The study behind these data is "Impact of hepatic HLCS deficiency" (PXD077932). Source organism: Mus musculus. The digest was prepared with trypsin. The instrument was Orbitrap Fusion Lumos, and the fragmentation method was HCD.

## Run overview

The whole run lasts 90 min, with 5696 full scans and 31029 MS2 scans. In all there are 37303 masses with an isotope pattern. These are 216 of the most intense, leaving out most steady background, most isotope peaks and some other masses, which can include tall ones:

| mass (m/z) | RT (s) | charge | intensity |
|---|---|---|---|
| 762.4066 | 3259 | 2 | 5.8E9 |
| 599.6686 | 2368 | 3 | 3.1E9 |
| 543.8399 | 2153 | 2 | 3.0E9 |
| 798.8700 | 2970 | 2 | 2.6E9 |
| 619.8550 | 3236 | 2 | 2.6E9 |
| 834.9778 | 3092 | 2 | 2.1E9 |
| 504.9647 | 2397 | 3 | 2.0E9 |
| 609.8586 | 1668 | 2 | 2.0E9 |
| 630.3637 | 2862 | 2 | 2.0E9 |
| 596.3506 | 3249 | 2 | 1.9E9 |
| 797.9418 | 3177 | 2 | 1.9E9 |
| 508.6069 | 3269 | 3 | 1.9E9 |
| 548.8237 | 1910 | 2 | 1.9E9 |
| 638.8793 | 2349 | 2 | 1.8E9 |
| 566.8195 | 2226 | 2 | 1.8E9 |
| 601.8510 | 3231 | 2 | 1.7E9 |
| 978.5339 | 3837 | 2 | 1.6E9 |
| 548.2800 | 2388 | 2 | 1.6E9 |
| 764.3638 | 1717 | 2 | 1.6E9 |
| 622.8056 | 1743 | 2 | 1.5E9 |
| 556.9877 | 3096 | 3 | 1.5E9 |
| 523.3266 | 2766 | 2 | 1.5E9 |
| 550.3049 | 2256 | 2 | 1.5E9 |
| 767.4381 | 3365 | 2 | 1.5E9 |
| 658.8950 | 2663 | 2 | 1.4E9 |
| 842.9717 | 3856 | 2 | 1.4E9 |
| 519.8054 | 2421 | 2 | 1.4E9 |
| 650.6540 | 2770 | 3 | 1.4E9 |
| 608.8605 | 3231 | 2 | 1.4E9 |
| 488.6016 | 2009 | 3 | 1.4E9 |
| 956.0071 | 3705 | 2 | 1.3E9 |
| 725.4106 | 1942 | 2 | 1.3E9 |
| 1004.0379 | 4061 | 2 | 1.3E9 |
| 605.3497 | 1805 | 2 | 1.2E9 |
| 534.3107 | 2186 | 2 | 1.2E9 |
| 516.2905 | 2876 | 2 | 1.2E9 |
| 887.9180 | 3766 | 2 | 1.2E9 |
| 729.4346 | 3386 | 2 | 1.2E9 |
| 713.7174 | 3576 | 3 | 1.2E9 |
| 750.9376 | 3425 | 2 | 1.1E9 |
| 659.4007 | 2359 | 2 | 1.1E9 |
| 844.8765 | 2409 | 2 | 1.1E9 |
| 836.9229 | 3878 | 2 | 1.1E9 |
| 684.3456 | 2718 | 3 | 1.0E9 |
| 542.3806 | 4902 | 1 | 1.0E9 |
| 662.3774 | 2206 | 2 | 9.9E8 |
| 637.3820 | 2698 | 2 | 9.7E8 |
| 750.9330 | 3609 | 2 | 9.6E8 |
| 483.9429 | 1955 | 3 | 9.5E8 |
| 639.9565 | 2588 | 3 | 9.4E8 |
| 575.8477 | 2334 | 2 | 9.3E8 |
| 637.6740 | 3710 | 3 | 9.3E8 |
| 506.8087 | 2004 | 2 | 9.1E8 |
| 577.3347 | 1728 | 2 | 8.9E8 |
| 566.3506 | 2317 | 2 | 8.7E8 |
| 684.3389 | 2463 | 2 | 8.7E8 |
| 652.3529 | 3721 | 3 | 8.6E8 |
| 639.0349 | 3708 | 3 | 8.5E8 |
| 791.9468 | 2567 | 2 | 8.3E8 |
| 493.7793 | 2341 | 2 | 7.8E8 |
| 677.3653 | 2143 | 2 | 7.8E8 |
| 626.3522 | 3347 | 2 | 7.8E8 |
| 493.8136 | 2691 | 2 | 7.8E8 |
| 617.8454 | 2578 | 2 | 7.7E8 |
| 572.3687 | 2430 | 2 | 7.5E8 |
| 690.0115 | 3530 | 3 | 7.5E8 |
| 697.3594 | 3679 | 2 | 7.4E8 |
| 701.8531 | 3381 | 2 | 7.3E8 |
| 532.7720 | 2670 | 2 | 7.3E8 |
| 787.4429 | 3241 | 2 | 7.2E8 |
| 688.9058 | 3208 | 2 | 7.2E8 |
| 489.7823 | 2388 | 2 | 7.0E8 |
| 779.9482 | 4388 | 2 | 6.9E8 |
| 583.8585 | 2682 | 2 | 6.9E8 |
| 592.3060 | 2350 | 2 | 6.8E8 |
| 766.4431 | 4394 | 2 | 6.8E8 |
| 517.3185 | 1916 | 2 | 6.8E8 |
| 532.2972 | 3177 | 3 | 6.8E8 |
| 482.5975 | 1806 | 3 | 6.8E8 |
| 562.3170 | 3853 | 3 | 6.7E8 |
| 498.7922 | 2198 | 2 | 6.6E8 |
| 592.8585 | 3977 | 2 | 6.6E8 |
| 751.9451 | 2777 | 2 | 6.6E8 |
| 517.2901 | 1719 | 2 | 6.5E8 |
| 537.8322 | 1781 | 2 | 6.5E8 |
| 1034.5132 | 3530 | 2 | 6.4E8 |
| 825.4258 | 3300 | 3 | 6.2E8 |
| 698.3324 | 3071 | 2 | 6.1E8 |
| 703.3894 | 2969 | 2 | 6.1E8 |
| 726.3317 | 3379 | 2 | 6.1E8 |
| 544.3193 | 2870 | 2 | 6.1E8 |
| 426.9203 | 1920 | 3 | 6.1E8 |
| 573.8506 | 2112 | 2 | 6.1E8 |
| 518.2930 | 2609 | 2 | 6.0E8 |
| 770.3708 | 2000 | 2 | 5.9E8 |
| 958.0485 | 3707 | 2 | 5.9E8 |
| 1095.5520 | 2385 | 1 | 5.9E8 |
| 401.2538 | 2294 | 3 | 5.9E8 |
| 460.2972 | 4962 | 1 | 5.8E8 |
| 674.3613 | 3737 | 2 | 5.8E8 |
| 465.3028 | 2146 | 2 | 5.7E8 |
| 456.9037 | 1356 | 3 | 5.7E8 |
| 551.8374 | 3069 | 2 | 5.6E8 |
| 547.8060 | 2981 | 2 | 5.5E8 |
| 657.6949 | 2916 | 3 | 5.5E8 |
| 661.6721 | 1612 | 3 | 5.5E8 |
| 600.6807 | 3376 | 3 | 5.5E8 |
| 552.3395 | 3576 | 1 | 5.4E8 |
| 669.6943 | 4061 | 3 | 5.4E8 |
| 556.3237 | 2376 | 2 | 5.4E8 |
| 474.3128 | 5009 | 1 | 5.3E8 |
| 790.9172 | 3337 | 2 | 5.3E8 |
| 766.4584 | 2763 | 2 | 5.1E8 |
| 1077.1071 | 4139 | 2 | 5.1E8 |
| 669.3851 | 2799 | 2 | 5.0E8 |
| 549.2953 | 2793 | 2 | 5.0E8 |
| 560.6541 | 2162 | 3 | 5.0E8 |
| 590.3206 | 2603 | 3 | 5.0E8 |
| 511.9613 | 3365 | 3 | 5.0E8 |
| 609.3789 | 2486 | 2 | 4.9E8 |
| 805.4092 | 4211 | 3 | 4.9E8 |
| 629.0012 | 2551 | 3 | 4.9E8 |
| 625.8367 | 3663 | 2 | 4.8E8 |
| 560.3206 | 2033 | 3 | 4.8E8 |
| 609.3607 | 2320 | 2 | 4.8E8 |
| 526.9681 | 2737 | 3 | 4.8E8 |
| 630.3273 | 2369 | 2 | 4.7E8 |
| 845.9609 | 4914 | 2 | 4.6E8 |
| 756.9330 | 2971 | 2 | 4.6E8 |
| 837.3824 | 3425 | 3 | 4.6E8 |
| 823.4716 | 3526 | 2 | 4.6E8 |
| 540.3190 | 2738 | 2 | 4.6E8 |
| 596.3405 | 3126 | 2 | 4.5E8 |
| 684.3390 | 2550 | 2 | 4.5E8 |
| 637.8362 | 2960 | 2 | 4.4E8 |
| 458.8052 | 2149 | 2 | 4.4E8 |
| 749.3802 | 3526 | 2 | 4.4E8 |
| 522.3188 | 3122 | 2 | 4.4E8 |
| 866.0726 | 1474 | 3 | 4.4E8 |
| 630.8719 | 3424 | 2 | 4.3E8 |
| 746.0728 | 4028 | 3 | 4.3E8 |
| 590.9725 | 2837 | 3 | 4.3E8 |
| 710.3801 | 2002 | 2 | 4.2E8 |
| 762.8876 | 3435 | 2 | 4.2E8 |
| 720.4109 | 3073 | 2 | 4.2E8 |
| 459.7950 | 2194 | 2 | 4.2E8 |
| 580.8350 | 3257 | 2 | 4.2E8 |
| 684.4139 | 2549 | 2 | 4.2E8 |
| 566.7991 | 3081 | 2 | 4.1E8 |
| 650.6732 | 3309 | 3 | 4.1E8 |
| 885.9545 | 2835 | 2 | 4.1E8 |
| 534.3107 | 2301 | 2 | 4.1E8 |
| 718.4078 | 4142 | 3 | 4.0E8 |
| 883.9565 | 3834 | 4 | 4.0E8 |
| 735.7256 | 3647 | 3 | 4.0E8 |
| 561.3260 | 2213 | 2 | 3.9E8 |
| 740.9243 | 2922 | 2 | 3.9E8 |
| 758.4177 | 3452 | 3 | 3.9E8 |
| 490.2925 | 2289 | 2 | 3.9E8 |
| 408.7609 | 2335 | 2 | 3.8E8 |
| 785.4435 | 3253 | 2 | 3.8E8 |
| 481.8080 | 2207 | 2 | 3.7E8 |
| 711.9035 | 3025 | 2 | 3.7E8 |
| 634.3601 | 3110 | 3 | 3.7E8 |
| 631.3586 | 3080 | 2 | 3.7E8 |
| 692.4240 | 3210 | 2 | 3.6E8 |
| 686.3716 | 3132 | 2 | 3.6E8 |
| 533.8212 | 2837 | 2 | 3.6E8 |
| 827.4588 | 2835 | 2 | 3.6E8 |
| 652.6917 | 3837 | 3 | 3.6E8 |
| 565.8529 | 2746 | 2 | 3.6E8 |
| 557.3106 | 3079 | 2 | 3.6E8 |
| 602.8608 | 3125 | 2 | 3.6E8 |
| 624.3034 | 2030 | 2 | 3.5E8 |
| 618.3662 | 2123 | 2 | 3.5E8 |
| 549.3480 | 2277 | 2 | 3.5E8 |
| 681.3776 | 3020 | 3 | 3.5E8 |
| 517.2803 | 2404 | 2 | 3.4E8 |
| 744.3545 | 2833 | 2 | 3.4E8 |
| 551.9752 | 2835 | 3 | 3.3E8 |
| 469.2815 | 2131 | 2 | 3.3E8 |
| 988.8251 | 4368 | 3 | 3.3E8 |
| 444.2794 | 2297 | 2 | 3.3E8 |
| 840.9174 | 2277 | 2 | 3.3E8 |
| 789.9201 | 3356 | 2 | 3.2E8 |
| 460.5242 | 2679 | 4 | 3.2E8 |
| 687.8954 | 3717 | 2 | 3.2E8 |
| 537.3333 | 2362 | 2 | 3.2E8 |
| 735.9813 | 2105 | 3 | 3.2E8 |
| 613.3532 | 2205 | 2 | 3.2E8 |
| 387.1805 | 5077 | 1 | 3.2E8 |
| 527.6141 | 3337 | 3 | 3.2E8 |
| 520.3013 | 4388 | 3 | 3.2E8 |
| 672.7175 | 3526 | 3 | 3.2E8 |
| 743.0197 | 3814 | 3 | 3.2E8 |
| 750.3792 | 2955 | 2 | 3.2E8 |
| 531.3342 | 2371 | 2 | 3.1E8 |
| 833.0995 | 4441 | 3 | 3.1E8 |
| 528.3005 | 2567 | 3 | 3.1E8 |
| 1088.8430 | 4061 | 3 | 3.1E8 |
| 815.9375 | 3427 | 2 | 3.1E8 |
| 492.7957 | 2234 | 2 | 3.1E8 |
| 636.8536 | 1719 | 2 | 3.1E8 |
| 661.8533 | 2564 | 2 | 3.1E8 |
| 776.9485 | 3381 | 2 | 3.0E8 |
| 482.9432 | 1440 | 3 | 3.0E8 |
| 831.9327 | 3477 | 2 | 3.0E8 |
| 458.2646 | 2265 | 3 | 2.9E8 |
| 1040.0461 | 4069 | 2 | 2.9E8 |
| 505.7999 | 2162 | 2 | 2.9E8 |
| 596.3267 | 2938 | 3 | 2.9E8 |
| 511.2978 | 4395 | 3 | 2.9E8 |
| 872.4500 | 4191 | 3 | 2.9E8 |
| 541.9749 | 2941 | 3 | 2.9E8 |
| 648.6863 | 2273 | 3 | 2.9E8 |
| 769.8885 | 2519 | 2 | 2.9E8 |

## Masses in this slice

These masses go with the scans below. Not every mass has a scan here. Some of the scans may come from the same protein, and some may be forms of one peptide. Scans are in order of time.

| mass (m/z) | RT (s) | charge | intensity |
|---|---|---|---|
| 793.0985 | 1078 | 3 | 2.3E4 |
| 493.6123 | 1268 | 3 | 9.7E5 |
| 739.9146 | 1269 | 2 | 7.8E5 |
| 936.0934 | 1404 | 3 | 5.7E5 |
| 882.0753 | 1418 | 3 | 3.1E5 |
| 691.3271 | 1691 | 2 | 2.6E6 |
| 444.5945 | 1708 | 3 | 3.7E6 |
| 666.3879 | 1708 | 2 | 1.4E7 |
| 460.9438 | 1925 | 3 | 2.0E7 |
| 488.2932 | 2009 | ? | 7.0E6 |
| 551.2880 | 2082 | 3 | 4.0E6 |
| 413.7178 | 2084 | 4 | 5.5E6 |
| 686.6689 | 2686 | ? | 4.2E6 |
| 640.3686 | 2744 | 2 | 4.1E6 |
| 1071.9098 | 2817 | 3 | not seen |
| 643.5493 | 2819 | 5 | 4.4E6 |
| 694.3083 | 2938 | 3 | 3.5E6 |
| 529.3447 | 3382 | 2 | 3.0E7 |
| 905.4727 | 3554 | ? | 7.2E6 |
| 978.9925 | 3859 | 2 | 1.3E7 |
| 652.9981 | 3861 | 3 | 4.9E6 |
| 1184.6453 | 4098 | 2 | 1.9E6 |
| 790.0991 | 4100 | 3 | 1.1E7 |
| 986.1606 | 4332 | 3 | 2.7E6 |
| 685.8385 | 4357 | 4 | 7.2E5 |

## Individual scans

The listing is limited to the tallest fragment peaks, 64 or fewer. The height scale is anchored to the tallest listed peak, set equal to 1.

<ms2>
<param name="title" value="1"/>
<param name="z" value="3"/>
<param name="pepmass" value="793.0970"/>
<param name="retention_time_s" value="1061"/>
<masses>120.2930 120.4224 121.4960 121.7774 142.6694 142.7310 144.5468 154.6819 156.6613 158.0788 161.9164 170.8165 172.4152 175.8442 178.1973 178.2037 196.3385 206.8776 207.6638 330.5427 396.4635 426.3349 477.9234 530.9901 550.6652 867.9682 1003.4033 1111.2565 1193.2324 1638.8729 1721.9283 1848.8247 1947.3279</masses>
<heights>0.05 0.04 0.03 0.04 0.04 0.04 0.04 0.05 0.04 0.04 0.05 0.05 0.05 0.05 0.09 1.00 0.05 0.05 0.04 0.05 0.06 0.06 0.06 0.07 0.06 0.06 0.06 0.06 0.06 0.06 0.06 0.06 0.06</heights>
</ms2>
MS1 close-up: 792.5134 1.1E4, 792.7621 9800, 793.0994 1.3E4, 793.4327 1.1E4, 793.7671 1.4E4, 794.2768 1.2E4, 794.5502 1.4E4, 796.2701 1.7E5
Call: not identified

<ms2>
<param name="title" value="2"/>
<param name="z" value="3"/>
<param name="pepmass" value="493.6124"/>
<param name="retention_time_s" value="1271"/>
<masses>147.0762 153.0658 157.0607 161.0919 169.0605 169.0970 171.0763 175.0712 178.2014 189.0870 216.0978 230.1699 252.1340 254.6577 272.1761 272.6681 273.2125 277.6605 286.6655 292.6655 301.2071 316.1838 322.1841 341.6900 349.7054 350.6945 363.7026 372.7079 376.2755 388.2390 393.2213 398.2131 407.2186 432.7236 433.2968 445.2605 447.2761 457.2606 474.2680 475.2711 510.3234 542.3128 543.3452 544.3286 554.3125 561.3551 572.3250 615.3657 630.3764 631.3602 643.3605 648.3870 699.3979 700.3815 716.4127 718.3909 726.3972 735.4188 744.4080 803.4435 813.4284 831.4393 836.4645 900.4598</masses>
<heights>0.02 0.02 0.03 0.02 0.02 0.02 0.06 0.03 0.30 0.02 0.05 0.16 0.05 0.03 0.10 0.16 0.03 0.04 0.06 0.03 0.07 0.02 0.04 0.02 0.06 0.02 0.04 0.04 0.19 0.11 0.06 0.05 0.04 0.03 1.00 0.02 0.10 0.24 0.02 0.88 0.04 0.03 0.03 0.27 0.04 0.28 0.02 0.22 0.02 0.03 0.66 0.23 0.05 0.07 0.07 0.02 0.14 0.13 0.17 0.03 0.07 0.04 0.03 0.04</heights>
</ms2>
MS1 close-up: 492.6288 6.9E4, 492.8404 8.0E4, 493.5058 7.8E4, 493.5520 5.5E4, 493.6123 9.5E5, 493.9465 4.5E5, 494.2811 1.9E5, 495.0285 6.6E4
Call: [TMT6plex]-ASSPATSSQGK[TMT6plex]
ID confidence: confident, 99%
From: Ribosome-binding protein 1 (Rrbp1, Q99PL5)
Explained peaks: y2 at 433.2968, b3 at 475.2711, b5 at 643.3605, y3 at 561.3551, y3-NH3 at 544.3286, b3-H2O at 457.2606, y4 at 648.3870, a5 at 615.3657, y1 at 376.2755, b6 at 744.4080, y3-NH3²⁺ at 272.6681, whole tag at 230.1699, b6-H2O at 726.3972, y5 at 735.4188, b2 at 388.2390, a3 at 447.2761, b7-H2O at 813.4284, a6 at 716.4127, b1 at 301.2071, int(TS-H2O) at 171.0763, int(SQ) at 216.0978, b7 at 831.4393, b8-H2O at 900.4598, b4-H2O at 554.3125, y6 at 836.4645, int(SS-H2O) at 157.0607, y3-H2O at 543.3452, y4-NH3 at 631.3602, int(SS) at 175.0712, a7 at 803.4435, a1 at 273.2125, int(PA) at 169.0970, b4 at 572.3250, int(SS-CO) at 147.0762, y4-H2O at 630.3764, int(TS) at 189.0870, y4-NH3²⁺ at 316.1838, int(TS-CO) at 161.0919, y5-NH3 at 718.3909

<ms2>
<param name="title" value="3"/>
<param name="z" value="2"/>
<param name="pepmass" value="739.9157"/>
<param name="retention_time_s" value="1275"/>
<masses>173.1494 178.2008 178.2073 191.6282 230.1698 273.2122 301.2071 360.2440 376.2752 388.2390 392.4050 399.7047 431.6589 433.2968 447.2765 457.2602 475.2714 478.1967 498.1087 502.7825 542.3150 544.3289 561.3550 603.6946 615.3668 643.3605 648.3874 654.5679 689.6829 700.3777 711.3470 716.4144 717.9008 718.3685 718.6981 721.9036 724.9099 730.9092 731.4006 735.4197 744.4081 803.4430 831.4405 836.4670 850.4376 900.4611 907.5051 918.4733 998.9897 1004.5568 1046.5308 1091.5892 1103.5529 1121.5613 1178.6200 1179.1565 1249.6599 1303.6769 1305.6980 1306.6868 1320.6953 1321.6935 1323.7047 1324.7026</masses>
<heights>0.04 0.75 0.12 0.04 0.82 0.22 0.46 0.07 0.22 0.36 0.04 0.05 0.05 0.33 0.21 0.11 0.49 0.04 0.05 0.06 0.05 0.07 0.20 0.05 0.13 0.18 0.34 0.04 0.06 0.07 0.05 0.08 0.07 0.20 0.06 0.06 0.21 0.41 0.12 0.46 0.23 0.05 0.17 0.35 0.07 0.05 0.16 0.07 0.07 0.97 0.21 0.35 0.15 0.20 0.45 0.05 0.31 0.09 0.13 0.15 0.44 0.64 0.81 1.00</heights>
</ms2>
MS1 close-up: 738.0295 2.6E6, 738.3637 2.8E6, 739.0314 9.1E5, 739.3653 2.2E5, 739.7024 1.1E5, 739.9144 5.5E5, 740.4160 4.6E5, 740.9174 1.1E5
The same neutral mass as scan 2, in a different charge state and at about the same time. The peaks in common include scan 2's b6, b7, y1, y2, y3, y4, y5 and y6.
Call: [TMT6plex]-ASSPATSSQGK[TMT6plex]
ID confidence: confident, 99%
From: Ribosome-binding protein 1 (Rrbp1, Q99PL5)
Explained peaks: y8 at 1004.5568, whole tag at 230.1698, b3 at 475.2714, b1 at 301.2071, y5 at 735.4197, y10 at 1178.6200, p-H2O²⁺ at 730.9092, b2 at 388.2390, y9 at 1091.5892, y6 at 836.4670, y4 at 648.3874, y2 at 433.2968, b6 at 744.4081, y1 at 376.2752, a1 at 273.2122, a3 at 447.2765, b9 at 1046.5308, y3 at 561.3550, b5 at 643.3605, b7 at 831.4405, y7 at 907.5051, b10 at 1103.5529, a5 at 615.3668, p-NH3²⁺ at 731.4006, b3-H2O at 457.2602, a6 at 716.4144, y3-NH3 at 544.3289, b8 at 918.4733, a2 at 360.2440, y8²⁺ at 502.7825, a7 at 803.4430, b8-H2O at 900.4611

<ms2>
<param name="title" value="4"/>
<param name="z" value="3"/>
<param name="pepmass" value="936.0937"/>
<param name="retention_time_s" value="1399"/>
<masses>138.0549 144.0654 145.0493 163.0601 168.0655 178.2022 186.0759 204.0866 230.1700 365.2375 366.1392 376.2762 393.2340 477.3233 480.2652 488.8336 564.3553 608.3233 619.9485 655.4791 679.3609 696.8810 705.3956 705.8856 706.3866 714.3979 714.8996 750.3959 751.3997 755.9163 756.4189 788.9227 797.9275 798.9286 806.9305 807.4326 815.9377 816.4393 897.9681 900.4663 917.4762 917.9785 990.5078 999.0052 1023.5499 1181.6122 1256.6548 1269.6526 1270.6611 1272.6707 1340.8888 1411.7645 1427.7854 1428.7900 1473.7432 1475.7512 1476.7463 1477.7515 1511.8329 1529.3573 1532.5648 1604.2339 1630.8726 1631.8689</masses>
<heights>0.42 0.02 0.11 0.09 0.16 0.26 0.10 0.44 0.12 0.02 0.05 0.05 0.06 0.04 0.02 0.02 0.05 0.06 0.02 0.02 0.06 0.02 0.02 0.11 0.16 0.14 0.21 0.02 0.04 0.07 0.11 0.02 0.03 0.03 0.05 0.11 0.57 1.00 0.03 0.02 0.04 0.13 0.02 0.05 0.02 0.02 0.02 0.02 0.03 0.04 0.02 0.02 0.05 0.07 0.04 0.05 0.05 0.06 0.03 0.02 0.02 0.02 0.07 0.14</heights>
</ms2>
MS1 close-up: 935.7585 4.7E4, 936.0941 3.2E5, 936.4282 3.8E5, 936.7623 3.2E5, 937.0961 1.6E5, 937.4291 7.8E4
Call: [TMT6plex]-YSQAAN[Glycan:HexNAc2Hex6]STK[TMT6plex]
ID confidence: fairly confident, 90%
From: ERO1-like protein beta (Ero1b, Q8R2E9)
Explained peaks: Y1²⁺ isotope at 816.4393, Y1²⁺ at 815.9377, ox HexNAc at 204.0866, ox HexNAc fragment at 138.0549, Y0²⁺ isotope at 714.8996, ox HexNAc-2H2O at 168.0655, Y0²⁺ at 714.3979, whole tag at 230.1700, ox HexNAc-H2O at 186.0759, Y0 isotope at 1428.7900, Y1 at 1630.8726, b1 at 393.2340, b3 at 608.3233, b4 at 679.3609, Y0 at 1427.7854, y1 at 376.2762, ox HexHexNAc at 366.1392, y3 at 564.3553, Y2²⁺ at 917.4762, y2 at 477.3233, a1 at 365.2375, b2 at 480.2652, b5 at 750.3959, ox HexNAc fragment at 144.0654

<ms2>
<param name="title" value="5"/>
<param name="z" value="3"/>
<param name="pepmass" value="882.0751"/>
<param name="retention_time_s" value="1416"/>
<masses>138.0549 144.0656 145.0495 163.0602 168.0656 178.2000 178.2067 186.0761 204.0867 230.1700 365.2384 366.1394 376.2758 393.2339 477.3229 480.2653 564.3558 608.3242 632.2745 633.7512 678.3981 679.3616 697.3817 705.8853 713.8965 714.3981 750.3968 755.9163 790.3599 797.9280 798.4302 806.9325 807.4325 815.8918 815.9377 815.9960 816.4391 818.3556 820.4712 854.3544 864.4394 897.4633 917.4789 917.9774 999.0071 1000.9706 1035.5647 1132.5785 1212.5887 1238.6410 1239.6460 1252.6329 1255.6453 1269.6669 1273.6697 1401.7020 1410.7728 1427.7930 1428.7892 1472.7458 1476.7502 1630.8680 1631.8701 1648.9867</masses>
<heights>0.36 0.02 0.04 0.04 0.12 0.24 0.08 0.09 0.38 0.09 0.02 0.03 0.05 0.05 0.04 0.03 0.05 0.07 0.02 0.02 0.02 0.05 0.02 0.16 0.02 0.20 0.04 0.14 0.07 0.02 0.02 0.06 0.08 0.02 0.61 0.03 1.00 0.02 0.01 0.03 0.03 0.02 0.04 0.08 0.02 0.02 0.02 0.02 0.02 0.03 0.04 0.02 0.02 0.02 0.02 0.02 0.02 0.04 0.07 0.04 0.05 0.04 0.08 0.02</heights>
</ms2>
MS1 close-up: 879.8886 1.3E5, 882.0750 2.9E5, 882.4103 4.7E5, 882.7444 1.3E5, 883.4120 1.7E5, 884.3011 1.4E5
Call: [TMT6plex]-YSQAAN[Glycan:HexNAc2Hex5]STK[TMT6plex]
ID confidence: fairly confident, 90%
From: ERO1-like protein beta (Ero1b, Q8R2E9)
Explained peaks: Y1²⁺ isotope at 816.4391, Y1²⁺ at 815.9377, ox HexNAc at 204.0867, ox HexNAc fragment at 138.0549, Y0²⁺ at 714.3981, ox HexNAc-2H2O at 168.0656, ox HexNAc-H2O at 186.0761, whole tag at 230.1700, Y1 isotope at 1631.8701, Y2²⁺ isotope at 917.9774, b3 at 608.3242, Y0 isotope at 1428.7892, y1 at 376.2758, y3 at 564.3558, b4 at 679.3616, b1 at 393.2339, Y0 at 1427.7930, Y1 at 1630.8680, Y2²⁺ at 917.4789, y2 at 477.3229, b5 at 750.3968, b6 at 864.4394, b2 at 480.2653, ox HexHexNAc at 366.1394, y8 at 1035.5647, ox HexNAc fragment at 144.0656, a1 at 365.2384, y4 at 678.3981, y6 at 820.4712

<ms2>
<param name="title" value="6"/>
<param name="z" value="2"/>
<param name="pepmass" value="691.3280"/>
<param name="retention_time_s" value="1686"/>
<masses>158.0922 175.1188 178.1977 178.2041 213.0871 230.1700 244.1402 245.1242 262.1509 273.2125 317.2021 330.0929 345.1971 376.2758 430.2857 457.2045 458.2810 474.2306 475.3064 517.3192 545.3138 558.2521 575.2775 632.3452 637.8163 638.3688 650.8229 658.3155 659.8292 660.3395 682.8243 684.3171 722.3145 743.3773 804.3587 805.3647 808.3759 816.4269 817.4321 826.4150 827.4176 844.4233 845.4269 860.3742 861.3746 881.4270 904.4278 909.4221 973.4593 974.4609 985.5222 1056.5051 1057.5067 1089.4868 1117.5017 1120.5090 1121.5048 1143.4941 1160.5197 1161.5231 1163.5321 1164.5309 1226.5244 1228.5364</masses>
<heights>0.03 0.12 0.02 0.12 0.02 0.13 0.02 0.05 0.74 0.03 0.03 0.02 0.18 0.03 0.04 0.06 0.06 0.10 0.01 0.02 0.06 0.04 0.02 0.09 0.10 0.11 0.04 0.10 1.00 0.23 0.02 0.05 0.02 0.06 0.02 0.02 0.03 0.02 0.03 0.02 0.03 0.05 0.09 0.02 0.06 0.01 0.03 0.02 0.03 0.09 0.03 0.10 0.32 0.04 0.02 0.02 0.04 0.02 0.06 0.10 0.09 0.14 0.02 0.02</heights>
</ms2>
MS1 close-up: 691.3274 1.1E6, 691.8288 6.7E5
Call: [TMT6plex]-DISDM[Oxidation]TPDSR
ID confidence: confident, 99%
From: Trafficking protein particle complex subunit 12 (Trappc12, Q8K2L8)
Explained peaks: y2 at 262.1509, b4 at 660.3395, b1 at 345.1971, whole tag at 230.1700, y1 at 175.1188, y6-CH4SO at 658.3155, b8-CH4SO at 1056.5051, y4 at 474.2306, a4 at 632.3452, b2 at 458.2810, b3 at 545.3138, b5-CH4SO at 743.3773, y4-NH3 at 457.2045, b6-CH4SO at 844.4233, y2-NH3 at 245.1242, a2 at 430.2857, y5-NH3 at 558.2521, y1-NH3 at 158.0922, a1 at 317.2021, y9-CH4SO at 973.4593, y5 at 575.2775, b8 at 1120.5090, y6 at 722.3145, y8-CH4SO at 860.3742, y2-H2O at 244.1402, a3 at 517.3192

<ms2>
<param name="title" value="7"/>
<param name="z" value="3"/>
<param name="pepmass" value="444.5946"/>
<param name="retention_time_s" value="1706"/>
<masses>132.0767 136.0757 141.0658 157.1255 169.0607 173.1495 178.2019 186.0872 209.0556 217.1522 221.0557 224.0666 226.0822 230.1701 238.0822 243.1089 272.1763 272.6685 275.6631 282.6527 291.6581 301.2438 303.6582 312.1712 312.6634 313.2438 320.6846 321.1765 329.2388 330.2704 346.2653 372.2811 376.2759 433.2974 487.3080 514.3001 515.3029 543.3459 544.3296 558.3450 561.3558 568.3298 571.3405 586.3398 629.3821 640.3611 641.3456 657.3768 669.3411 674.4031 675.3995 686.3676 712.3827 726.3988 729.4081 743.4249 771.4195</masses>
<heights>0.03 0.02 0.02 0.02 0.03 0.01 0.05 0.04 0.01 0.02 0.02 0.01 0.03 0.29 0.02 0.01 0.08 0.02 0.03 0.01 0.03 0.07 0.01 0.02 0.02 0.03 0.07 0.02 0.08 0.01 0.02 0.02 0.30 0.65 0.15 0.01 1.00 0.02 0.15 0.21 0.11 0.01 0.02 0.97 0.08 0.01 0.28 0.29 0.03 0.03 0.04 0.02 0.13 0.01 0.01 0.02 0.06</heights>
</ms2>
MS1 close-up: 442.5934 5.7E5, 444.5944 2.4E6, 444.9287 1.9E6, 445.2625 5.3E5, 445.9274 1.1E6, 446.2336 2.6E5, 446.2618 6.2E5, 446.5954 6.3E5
Call: [TMT6plex]-VDAAANQGK[TMT6plex]
ID confidence: confident, 99%
From: Ribosome-binding protein 1 (Rrbp1, Q99PL5)
Explained peaks: b3 at 515.3029, b4 at 586.3398, y2 at 433.2974, y1 at 376.2759, b5 at 657.3768, whole tag at 230.1701, a4 at 558.3450, a3 at 487.3080, y3-NH3 at 544.3296, y3 at 561.3558, b1 at 329.2388, a5 at 629.3821, a1 at 301.2438, b6 at 771.4195, int(AN) at 186.0872, y4 at 675.3995, a6 at 743.4249, y3-NH3²⁺ at 272.6685, y2²⁺ at 217.1522, y3-H2O at 543.3459, b4-H2O at 568.3298, y5-NH3 at 729.4081, int(NQ) at 243.1089

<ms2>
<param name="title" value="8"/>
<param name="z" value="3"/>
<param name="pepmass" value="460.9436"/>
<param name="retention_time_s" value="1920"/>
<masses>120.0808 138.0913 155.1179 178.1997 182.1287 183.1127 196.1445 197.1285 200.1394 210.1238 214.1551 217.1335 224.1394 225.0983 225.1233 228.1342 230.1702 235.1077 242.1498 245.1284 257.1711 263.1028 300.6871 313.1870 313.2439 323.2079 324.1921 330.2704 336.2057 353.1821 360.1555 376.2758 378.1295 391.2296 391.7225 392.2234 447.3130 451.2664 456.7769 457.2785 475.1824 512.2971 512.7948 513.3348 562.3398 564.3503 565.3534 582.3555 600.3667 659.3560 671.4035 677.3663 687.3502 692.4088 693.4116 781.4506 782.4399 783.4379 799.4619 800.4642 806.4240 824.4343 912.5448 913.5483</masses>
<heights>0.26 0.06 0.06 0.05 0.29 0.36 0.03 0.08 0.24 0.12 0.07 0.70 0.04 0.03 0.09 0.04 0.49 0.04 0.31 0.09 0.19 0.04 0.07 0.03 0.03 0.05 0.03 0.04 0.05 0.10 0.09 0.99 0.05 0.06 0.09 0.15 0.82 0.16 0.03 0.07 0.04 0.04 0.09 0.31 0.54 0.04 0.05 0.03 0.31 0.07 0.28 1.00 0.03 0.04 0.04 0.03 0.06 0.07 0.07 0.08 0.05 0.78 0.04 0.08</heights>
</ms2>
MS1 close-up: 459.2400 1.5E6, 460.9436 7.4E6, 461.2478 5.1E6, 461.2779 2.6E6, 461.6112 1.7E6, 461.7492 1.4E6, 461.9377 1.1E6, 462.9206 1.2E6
Call: QVLQLQASHK[TMT6plex]
ID confidence: confident, 99%
From: Ribosome-binding protein 1 (Rrbp1, Q99PL5)
Explained peaks: y1 at 376.2758, whole tag at 230.1702, y2 at 513.3348, y3 at 600.3667, y4 at 671.4035, a2 at 200.1394, y2²⁺ at 257.1711, b4-H2O at 451.2664, b2-H2O at 210.1238, y5-NH3²⁺ at 391.7225, y3²⁺ at 300.6871, y5 at 799.4619, y5-NH3 at 782.4399, y5-H2O²⁺ at 391.2296, y4²⁺ at 336.2057, b3-H2O at 323.2079, y7-NH3²⁺ at 512.2971, b2 at 228.1342, b5-H2O at 564.3503, y6 at 912.5448, b6-H2O at 692.4088, b5 at 582.3555, y6²⁺ at 456.7769, b7 at 781.4506, int(LQA) at 313.1870, b3-NH3 at 324.1921

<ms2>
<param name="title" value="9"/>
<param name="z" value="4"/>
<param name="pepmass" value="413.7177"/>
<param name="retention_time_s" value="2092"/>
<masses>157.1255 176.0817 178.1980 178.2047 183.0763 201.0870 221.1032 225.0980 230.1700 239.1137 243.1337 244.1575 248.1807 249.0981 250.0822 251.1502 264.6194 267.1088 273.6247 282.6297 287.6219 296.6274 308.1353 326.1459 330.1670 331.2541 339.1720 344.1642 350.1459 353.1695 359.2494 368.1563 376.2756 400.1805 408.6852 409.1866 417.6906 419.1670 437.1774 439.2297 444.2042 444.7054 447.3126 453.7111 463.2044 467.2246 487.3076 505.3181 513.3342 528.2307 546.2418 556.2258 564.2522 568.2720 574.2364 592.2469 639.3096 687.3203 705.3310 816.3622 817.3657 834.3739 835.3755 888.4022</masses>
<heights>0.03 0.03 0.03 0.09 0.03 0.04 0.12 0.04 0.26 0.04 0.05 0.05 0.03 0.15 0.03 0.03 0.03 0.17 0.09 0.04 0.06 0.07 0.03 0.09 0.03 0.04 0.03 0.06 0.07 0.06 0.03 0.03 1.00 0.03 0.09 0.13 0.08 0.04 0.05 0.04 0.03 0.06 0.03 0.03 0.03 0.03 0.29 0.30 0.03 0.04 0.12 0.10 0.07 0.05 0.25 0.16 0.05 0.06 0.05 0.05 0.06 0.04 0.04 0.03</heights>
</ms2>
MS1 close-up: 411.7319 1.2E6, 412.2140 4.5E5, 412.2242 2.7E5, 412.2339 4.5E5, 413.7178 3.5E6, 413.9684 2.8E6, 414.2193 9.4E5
Call: EHTSHLEAELEK[TMT6plex]
ID confidence: confident, 99%
From: Ribosome-binding protein 1 (Rrbp1, Q99PL5)
Explained peaks: y1 at 376.2756, y2 at 505.3181, y2-H2O at 487.3076, whole tag at 230.1700, b5-H2O at 574.2364, b2 at 267.1088, b5 at 592.2469, b2-H2O at 249.0981, b7-H2O²⁺ at 408.6852, int(HTS) at 326.1459, b7²⁺ at 417.6906, b5²⁺ at 296.6274, b3-H2O at 350.1459, a5 at 564.2522, b6-H2O²⁺ at 344.1642, b5-H2O²⁺ at 287.6219, b6-H2O at 687.3203, b6²⁺ at 353.1695, b4-H2O at 437.1774, int(LE) at 243.1337, y2-H2O²⁺ at 244.1575, b6 at 705.3310, b7-H2O at 816.3622, int(SH) at 225.0980, int(EA) at 201.0870, a2 at 239.1137, int(TSHL) at 439.2297, b7 at 834.3739, int(HTSH) at 463.2044, int(HTS-H2O) at 308.1353, int(HL) at 251.1502, b3 at 368.1563, int(EA-H2O) at 183.0763, y1-NH3 at 359.2494, int(SHLE) at 467.2246, b8-H2O²⁺ at 444.2042

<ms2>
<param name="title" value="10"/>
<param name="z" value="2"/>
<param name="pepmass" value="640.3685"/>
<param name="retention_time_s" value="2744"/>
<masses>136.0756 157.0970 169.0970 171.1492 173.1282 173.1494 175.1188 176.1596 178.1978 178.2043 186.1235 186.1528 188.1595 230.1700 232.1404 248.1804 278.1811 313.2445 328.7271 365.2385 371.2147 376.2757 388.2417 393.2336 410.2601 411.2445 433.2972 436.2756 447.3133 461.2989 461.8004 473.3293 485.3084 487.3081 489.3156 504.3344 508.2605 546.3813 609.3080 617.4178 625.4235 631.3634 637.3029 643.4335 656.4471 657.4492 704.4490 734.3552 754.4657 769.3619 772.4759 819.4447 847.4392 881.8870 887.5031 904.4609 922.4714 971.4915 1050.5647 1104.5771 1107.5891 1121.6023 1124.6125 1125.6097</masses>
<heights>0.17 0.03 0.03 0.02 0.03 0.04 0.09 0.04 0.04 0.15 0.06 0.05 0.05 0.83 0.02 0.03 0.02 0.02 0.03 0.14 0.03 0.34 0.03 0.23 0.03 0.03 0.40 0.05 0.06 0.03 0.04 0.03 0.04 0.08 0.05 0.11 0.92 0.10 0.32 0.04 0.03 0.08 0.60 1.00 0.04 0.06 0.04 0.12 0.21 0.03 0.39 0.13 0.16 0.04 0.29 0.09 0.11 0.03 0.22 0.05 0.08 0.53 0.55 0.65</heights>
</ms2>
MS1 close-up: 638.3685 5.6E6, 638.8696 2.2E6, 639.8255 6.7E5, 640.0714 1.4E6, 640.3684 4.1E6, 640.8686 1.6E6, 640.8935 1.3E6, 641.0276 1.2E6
Call: [TMT6plex]-YDEPLGK[TMT6plex]
ID confidence: confident, 99%
From: Tubulin-folding cofactor B (Tbcb, Q9D1E6)
Explained peaks: y4 at 643.4335, b2 at 508.2605, whole tag at 230.1700, b3 at 637.3029, y2 at 433.2972, y5 at 772.4759, y1 at 376.2757, a3 at 609.3080, y6 at 887.5031, b1 at 393.2336, y5-H2O at 754.4657, immonium Y at 136.0756, b5 at 847.4392, a1 at 365.2385, a5 at 819.4447, b4 at 734.3552, y3 at 546.3813, b6 at 904.4609, p-H2O²⁺ at 631.3634, y4-H2O at 625.4235

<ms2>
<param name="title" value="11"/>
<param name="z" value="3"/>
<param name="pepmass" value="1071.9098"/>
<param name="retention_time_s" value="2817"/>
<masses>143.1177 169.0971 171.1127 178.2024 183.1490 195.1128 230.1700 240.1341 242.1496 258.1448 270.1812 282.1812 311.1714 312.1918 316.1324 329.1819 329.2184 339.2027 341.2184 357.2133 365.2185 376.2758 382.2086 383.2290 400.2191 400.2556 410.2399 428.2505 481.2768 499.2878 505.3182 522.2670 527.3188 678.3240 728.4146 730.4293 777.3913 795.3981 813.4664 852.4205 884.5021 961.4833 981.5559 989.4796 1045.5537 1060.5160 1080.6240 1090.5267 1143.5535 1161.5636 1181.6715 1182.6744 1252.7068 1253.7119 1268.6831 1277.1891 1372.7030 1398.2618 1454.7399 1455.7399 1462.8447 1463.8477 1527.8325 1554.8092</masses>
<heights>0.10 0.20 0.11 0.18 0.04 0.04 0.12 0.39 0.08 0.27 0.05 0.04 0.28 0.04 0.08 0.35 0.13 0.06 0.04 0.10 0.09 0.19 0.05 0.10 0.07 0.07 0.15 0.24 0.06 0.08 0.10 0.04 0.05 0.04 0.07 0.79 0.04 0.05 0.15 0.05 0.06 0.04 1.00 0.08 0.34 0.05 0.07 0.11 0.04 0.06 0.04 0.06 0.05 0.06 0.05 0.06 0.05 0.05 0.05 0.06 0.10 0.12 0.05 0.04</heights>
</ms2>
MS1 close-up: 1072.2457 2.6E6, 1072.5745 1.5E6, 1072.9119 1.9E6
Call: VSAVAVAPTSVHSSVGHTPIATVPAM[Oxidation]PQEK[TMT6plex]
ID confidence: fairly confident, 85%
Lower-ranked matches: none of these - doubtful, 15%
From: Ribosome-binding protein 1 (Rrbp1, Q99PL5)
Explained peaks: y7-CH4SO at 981.5559, y4 at 730.4293, b3-H2O at 240.1341, int(SAVA) at 329.1819, y7 at 1045.5537, b3 at 258.1448, b5 at 428.2505, b2-H2O at 169.0971, y1 at 376.2758, b5-H2O at 410.2399, y5-CH4SO at 813.4664, a4 at 329.2184, y12-CH4SO isotope at 1463.8477, whole tag at 230.1700, y12-CH4SO at 1462.8447, y2 at 505.3182, int(TPIA) at 383.2290, b4 at 357.2133, int(PAM[Oxidation]) at 316.1324, int(AVA) at 242.1496, a5 at 400.2556, y8-CH4SO at 1080.6240, y6-CH4SO at 884.5021, y10-CH4SO isotope at 1253.7119, b4-H2O at 339.2027, y9-CH4SO isotope at 1182.6744, y10-CH4SO at 1252.7068, int(VAV) at 270.1812, b6 at 527.3188, y9-CH4SO at 1181.6715, int(PIA) at 282.1812, int(AVAV) at 341.2184, int(TPI) at 312.1918, int(PTSVH) at 522.2670

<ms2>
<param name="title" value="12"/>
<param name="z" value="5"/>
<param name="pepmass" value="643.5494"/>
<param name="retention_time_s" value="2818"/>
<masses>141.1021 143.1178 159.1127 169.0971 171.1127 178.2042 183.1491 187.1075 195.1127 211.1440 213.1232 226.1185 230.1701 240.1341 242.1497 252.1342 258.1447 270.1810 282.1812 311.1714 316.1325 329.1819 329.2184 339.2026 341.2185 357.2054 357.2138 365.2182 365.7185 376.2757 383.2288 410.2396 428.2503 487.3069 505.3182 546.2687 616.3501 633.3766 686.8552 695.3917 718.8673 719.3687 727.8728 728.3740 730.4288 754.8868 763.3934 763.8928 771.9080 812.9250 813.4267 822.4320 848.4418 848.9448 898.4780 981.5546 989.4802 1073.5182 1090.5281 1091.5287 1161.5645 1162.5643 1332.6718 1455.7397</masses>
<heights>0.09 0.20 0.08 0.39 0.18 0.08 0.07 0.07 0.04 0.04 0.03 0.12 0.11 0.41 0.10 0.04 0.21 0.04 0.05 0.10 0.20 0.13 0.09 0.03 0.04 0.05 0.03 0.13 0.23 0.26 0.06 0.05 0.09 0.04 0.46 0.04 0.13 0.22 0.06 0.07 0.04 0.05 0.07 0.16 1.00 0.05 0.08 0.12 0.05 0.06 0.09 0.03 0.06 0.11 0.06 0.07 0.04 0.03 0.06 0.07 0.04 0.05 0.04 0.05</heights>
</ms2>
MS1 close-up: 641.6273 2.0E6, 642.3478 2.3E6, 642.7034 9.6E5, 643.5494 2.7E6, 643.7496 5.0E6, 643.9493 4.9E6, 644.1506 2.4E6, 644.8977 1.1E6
Same neutral mass as scan 11, in a different charge state and at about the same time. Shared peaks include that scan's b3, b4, b5, y1, y2 and y4.
Call: VSAVAVAPTSVHSSVGHTPIATVPAM[Oxidation]PQEK[TMT6plex]
ID confidence: leaning, 70%
Lower-ranked matches: none of these - doubtful, 30%
From: Ribosome-binding protein 1 (Rrbp1, Q99PL5), if the peptide is right
Explained peaks: y4 at 730.4288, y2 at 505.3182, b3-H2O at 240.1341, b2-H2O at 169.0971, y1 at 376.2757, y4²⁺ at 365.7185, y3 at 633.3766, b3 at 258.1447, int(AV-CO) at 143.1178, int(PAM[Oxidation]) at 316.1325, int(AV) at 171.1127, y3-NH3 at 616.3501, int(SAVA) at 329.1819, int(PQ) at 226.1185, whole tag at 230.1701, int(AVA) at 242.1497, a4 at 329.2184, b5 at 428.2503, a2 at 159.1127, int(PI-CO) at 183.1491, b2 at 187.1075, y7-CH4SO at 981.5546, int(TPIA) at 383.2288, b5-H2O at 410.2396, int(PIA) at 282.1812, y4-NH3²⁺ at 357.2054, int(PI) at 211.1440, y2-H2O at 487.3069, int(AVAV) at 341.2185, int(VAV) at 270.1810, b4-H2O at 339.2026, b4 at 357.2138

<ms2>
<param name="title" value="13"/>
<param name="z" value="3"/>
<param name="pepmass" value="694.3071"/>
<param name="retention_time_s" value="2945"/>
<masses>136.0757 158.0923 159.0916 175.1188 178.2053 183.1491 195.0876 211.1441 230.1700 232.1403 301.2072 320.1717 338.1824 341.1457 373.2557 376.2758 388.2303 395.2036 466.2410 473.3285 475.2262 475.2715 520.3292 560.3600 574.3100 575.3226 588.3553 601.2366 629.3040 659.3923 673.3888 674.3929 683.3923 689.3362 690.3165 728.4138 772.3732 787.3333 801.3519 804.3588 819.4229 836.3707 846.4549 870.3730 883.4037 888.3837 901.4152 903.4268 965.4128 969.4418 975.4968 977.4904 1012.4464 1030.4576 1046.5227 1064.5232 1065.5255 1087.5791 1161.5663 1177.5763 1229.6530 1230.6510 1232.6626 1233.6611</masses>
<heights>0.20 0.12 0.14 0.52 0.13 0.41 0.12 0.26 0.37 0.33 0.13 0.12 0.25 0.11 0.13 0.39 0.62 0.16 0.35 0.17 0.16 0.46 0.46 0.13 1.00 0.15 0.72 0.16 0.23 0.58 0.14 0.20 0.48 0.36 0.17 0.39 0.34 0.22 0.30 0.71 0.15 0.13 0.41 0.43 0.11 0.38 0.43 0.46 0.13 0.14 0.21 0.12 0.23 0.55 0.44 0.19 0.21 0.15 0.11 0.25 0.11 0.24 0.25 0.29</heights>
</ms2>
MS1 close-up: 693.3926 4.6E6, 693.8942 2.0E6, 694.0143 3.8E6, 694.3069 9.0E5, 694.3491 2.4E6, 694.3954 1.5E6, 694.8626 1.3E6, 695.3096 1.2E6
Call: SLHGAYGDSVEEM[Oxidation]DWGVGR
ID confidence: confident, 99%
From: Steryl-sulfatase (Sts, P50427)
Explained peaks: y5 at 574.3100, y4 at 388.2303, y9-CH4SO at 1030.4576, y1 at 175.1188, b9-H2O at 870.3730, y8-CH4SO at 901.4152, b9 at 888.3837, y6 at 689.3362, b5 at 466.2410, y7-CH4SO at 772.3732, y2 at 232.1403, b8 at 801.3519, b3 at 338.1824, b6 at 629.3040, immonium Y at 136.0757, b4 at 395.2036, b10-H2O at 969.4418, immonium W at 159.0916, y8 at 965.4128, y7 at 836.3707, y1-NH3 at 158.0923, b3-H2O at 320.1717

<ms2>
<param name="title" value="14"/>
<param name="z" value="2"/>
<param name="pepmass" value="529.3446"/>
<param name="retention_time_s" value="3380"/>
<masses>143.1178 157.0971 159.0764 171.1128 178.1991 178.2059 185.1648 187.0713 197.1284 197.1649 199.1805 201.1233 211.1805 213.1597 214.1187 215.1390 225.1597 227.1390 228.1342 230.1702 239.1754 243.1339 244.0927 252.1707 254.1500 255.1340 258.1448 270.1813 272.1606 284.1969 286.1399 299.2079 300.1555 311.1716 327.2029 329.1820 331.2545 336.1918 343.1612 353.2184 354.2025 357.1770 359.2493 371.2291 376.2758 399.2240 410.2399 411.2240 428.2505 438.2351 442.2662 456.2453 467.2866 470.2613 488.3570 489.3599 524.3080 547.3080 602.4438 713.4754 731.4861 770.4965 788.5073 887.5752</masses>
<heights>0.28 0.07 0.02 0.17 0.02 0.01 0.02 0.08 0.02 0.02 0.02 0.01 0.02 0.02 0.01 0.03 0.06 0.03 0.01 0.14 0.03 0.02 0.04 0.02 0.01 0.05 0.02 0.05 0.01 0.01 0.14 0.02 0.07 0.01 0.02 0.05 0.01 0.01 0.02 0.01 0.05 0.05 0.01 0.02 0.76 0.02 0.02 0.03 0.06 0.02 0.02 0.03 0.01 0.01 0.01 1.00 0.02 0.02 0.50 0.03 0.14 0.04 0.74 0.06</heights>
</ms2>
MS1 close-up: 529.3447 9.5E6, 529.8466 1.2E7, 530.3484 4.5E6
Call: GLVGEIIK[TMT6plex]
ID confidence: confident, 99%
From: Nucleoside diphosphate kinase (Nme1nme2, E9PZF0) (or a close relative)
Explained peaks: y2 at 489.3599, y1 at 376.2758, y5 at 788.5073, y3 at 602.4438, a2 at 143.1178, b2 at 171.1128, y4 at 731.4861, whole tag at 230.1702, int(VGE) at 286.1399, int(GE) at 187.0713, int(GEI) at 300.1555, int(VG) at 157.0971, y6 at 887.5752, a5 at 428.2505, b3 at 270.1813, y5-H2O at 770.4965, y4-H2O at 713.4754, b5 at 456.2453, int(EI-CO) at 215.1390, b4 at 327.2029, b5-H2O at 438.2351, int(LVGE) at 399.2240, int(EI) at 243.1339, a4 at 299.2079, int(LV-CO) at 185.1648, int(GE-CO) at 159.0764, b3-H2O at 252.1707, int(LV) at 213.1597, y1-NH3 at 359.2493

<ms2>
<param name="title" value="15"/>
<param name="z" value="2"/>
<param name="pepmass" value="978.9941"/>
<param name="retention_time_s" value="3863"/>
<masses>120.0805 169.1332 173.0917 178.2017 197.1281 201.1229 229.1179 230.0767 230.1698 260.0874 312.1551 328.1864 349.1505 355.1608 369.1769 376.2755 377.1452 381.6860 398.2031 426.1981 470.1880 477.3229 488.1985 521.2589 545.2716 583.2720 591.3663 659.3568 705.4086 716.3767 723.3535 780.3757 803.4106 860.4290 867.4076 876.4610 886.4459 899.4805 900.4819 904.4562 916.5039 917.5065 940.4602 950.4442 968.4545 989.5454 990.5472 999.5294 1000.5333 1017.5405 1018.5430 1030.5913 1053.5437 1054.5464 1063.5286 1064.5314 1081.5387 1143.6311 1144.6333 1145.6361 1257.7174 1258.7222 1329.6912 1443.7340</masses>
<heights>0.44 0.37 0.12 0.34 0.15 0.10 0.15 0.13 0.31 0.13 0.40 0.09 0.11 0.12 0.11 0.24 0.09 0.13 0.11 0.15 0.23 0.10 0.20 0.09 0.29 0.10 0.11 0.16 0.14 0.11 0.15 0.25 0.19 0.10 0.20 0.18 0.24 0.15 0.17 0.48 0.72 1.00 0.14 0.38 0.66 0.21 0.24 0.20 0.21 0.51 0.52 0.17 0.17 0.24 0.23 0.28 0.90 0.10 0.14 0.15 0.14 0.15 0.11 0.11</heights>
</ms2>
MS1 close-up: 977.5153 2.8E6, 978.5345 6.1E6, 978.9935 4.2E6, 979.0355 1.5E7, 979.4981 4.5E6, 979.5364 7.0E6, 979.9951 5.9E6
Call: [TMT6plex]-SGM[Oxidation]TTGSTLPVDGGFLAT
ID confidence: fairly confident, 90%
From: L-xylulose reductase (Dcxr, Q91X52)
Explained peaks: b9 at 1081.5387, b8 at 968.4545, b9-CH4SO isotope at 1018.5430, b9-CH4SO at 1017.5405, b8-CH4SO at 904.4562, immonium F at 120.0805, int(PVD) at 312.1551, b8-H2O at 950.4442, whole tag at 230.1698, b9-H2O isotope at 1064.5314, b6 at 780.3757, b9-H2O at 1063.5286, b7 at 867.4076, b7-CH4SO at 803.4106, a9 at 1053.5437, b5-CH4SO at 659.3568, b5 at 723.3535, int(PVDGG) at 426.1981, a8 at 940.4602, int(DGG) at 230.0767, y2-H2O at 173.0917, int(PVDG) at 369.1769, b6-CH4SO at 716.3767, int(DGGF) at 377.1452, b3 at 521.2589

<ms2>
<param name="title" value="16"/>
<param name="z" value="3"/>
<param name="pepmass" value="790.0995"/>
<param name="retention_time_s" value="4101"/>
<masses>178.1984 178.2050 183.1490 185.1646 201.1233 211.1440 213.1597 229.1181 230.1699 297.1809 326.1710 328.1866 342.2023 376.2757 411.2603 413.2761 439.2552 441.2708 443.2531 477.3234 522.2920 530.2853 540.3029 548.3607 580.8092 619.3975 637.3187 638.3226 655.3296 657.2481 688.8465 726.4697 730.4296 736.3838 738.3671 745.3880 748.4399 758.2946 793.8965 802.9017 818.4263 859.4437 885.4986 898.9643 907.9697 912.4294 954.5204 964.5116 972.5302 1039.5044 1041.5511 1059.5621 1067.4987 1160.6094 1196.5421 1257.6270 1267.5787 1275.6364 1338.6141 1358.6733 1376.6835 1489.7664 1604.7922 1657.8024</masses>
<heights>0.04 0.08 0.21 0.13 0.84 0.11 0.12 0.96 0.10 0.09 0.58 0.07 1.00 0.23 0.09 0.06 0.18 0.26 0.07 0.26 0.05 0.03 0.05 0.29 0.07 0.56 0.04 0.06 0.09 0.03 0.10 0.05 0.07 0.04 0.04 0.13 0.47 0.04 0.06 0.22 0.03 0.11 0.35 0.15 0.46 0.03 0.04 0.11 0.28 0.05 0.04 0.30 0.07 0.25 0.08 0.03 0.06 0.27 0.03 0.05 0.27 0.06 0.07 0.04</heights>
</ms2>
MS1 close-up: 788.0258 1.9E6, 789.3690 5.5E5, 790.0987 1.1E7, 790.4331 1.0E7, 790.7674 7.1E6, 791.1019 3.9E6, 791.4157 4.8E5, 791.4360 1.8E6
Call: DILVLPLDLTDTSSHEAATK[TMT6plex]
ID confidence: confident, 99%
From: Dehydrogenase/reductase SDR family member 7 (Dhrs7, Q9CXR1)
Explained peaks: b3 at 342.2023, b2 at 229.1181, a2 at 201.1233, int(PLD) at 326.1710, y4 at 619.3975, y5 at 748.4399, y15²⁺ at 907.9697, y6 at 885.4986, y8 at 1059.5621, y3 at 548.3607, y7 at 972.5302, y10 at 1275.6364, y11 at 1376.6835, y2 at 477.3234, b4 at 441.2708, y9 at 1160.6094, y1 at 376.2757, y13²⁺ at 802.9017, int(LP-CO) at 183.1490, int(LPLD) at 439.2552, y15-H2O²⁺ at 898.9643, y12²⁺ at 745.3880, int(LV-CO) at 185.1646, int(LV) at 213.1597, y14²⁺ at 859.4437, int(LP) at 211.1440, y16²⁺ at 964.5116, whole tag at 230.1699, y11²⁺ at 688.8465, int(PLDLTD) at 655.3296, y13 at 1604.7922, y6²⁺ at 443.2531, y5-H2O at 730.4296, y9²⁺ at 580.8092, y10²⁺ at 638.3226, a4 at 413.2761, y13-H2O²⁺ at 793.8965, y12 at 1489.7664, int(PLDLT) at 540.3029, y11-H2O at 1358.6733, y8-H2O at 1041.5511, y7-H2O at 954.5204, y12-H2O²⁺ at 736.3838, y10-H2O at 1257.6270, y8²⁺ at 530.2853

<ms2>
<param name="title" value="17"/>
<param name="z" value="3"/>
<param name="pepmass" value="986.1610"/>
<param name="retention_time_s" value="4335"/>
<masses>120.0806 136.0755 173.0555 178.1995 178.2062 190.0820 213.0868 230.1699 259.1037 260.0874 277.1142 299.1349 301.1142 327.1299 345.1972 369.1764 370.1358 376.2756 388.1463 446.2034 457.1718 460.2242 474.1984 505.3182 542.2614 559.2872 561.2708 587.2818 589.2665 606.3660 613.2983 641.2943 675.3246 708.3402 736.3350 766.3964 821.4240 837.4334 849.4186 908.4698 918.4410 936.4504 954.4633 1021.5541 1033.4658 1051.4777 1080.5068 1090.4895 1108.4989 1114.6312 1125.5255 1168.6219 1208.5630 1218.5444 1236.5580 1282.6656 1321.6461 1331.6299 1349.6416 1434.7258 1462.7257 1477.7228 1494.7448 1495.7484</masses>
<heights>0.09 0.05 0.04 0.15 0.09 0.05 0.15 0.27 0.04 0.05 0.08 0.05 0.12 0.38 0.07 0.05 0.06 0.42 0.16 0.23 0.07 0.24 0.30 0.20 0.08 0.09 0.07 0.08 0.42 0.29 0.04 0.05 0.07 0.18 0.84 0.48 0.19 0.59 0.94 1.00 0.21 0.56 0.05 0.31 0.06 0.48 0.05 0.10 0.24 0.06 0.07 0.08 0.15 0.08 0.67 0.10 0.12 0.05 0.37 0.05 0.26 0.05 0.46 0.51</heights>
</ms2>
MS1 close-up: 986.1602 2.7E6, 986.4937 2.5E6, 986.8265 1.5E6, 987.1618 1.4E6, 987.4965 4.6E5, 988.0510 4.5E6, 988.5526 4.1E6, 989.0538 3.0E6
Call: [TMT6plex]-DDEFLSN[Deamidated]GQLLPDNFIAAC[Carbamidomethyl]TEK[TMT6plex]
ID confidence: confident, 99%
From: S-formylglutathione hydrolase (Esd, Q9R0P3)
Explained peaks: y6 at 908.4698, b5 at 849.4186, b4 at 736.3350, b9 at 1236.5580, y5 at 837.4334, b6 at 936.4504, y11 isotope at 1495.7484, b7 at 1051.4777, y4 at 766.3964, y11 at 1494.7448, b3 at 589.2665, y1 at 376.2756, int(PDN) at 327.1299, b10 at 1349.6416, y7 at 1021.5541, int(PDNF) at 474.1984, y3 at 606.3660, whole tag at 230.1699, b11 at 1462.7257, b2 at 460.2242, b8 at 1108.4989, b6-H2O at 918.4410, y2 at 505.3182, a5 at 821.4240, a4 at 708.3402, int(SN[Deamidated]GQ) at 388.1463, int(PD) at 213.0868, a9 at 1208.5630, int(N[Deamidated]GQ) at 301.1142, a10 at 1321.6461, b8-H2O at 1090.4895, y9 at 1282.6656, immonium F at 120.0806, int(PDNFI) at 587.2818, y8 at 1168.6219, b9-H2O at 1218.5444, b1 at 345.1972, a3 at 561.2708, b7-H2O at 1033.4658, a11 at 1434.7258, a8 at 1080.5068, y11-NH3 at 1477.7228, b10-H2O at 1331.6299, int(SN[Deamidated]G) at 260.0874, int(N[Deamidated]G) at 173.0555

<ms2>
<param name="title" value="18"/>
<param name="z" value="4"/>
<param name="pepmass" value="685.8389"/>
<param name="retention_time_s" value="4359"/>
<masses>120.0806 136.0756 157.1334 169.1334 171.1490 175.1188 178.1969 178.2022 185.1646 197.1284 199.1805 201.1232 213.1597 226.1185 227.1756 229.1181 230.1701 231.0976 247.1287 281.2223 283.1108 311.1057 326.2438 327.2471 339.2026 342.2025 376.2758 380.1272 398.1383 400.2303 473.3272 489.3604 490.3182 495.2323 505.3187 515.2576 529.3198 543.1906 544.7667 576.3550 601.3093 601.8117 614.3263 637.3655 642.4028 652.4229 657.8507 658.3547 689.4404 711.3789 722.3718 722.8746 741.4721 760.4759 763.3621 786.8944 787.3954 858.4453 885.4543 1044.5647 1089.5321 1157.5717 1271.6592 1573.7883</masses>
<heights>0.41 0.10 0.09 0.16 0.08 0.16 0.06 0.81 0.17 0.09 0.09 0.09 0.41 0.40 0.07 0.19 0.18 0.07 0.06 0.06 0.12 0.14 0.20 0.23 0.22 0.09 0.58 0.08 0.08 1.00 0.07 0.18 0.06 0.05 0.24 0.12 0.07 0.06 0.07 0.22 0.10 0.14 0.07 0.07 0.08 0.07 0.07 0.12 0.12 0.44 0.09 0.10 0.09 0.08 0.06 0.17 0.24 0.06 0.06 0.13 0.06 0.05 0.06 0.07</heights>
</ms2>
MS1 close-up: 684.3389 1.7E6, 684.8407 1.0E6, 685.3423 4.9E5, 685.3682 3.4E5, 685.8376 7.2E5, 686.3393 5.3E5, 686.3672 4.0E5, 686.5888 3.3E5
Call: M[Oxidation]YSYVTEELPQLINANFPVDPQR
ID confidence: fairly confident, 90%
From: S-formylglutathione hydrolase (Esd, Q9R0P3)
Explained peaks: y3 at 400.2303, y6 at 711.3789, immonium F at 120.0806, int(LPQ) at 339.2026, y1 at 175.1188, b2 at 311.1057, a2 at 283.1108, y4 at 515.2576, immonium Y at 136.0756, b3-H2O at 380.1272, b3 at 398.1383, y5 at 614.3263, int(PQLINA) at 637.3655, y7 at 858.4453, b4-H2O at 543.1906, y10 at 1157.5717

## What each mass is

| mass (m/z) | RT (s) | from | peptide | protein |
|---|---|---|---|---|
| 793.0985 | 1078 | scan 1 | unassigned | - |
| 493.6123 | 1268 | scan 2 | [TMT6plex]-ASSPATSSQGK[TMT6plex] | Rrbp1 |
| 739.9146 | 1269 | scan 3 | [TMT6plex]-ASSPATSSQGK[TMT6plex] | Rrbp1 |
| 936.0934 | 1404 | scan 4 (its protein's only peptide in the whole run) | [TMT6plex]-YSQAAN[Glycan:HexNAc2Hex6]STK[TMT6plex] | Ero1b (rests on one peptide) |
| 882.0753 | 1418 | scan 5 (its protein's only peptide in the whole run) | [TMT6plex]-YSQAAN[Glycan:HexNAc2Hex5]STK[TMT6plex] | Ero1b (rests on one peptide) |
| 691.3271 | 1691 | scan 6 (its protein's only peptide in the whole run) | [TMT6plex]-DISDM[Oxidation]TPDSR | Trappc12 (rests on one peptide) |
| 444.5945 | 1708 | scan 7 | [TMT6plex]-VDAAANQGK[TMT6plex] | Rrbp1 |
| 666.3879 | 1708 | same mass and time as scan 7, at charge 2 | [TMT6plex]-VDAAANQGK[TMT6plex] | Rrbp1 |
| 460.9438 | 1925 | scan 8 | QVLQLQASHK[TMT6plex] | Rrbp1 |
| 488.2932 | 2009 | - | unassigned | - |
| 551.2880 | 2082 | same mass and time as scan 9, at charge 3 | EHTSHLEAELEK[TMT6plex] | Rrbp1 |
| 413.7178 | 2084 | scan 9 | EHTSHLEAELEK[TMT6plex] | Rrbp1 |
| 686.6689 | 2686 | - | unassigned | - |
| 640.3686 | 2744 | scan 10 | [TMT6plex]-YDEPLGK[TMT6plex] | Tbcb |
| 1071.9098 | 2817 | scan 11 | VSAVAVAPTSVHSSVGHTPIATVPAM[Oxidation]PQEK[TMT6plex] | Rrbp1 |
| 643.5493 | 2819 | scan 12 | VSAVAVAPTSVHSSVGHTPIATVPAM[Oxidation]PQEK[TMT6plex] (uncertain) | Rrbp1, if the peptide is right |
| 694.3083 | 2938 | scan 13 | SLHGAYGDSVEEM[Oxidation]DWGVGR | Sts |
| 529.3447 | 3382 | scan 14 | GLVGEIIK[TMT6plex] | Nme1nme2 (or a close relative) |
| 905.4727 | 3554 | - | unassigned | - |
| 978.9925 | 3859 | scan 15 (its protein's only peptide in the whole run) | [TMT6plex]-SGM[Oxidation]TTGSTLPVDGGFLAT | Dcxr (rests on one peptide) |
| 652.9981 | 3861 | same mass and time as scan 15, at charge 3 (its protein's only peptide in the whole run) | [TMT6plex]-SGM[Oxidation]TTGSTLPVDGGFLAT | Dcxr (rests on one peptide) |
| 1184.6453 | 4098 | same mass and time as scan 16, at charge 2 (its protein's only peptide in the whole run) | DILVLPLDLTDTSSHEAATK[TMT6plex] | Dhrs7 (rests on one peptide) |
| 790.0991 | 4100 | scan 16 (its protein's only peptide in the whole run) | DILVLPLDLTDTSSHEAATK[TMT6plex] | Dhrs7 (rests on one peptide) |
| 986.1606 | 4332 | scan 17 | [TMT6plex]-DDEFLSN[Deamidated]GQLLPDNFIAAC[Carbamidomethyl]TEK[TMT6plex] | Esd |
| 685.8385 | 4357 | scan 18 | M[Oxidation]YSYVTEELPQLINANFPVDPQR | Esd |

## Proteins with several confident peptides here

- Scans 2, 3, 7, 8, 9 and 11: 5 peptides of Ribosome-binding protein 1 (Rrbp1, Q99PL5). These scans cover residues 102-131, 189-199, 793-801, 1068-1077 and 1395-1406 of its 1605 residues. Scan 12 may belong here too.
- Scans 17 and 18: 2 peptides of S-formylglutathione hydrolase (Esd, Q9R0P3). These scans cover residues 120-142 and 225-246 of its 282 residues.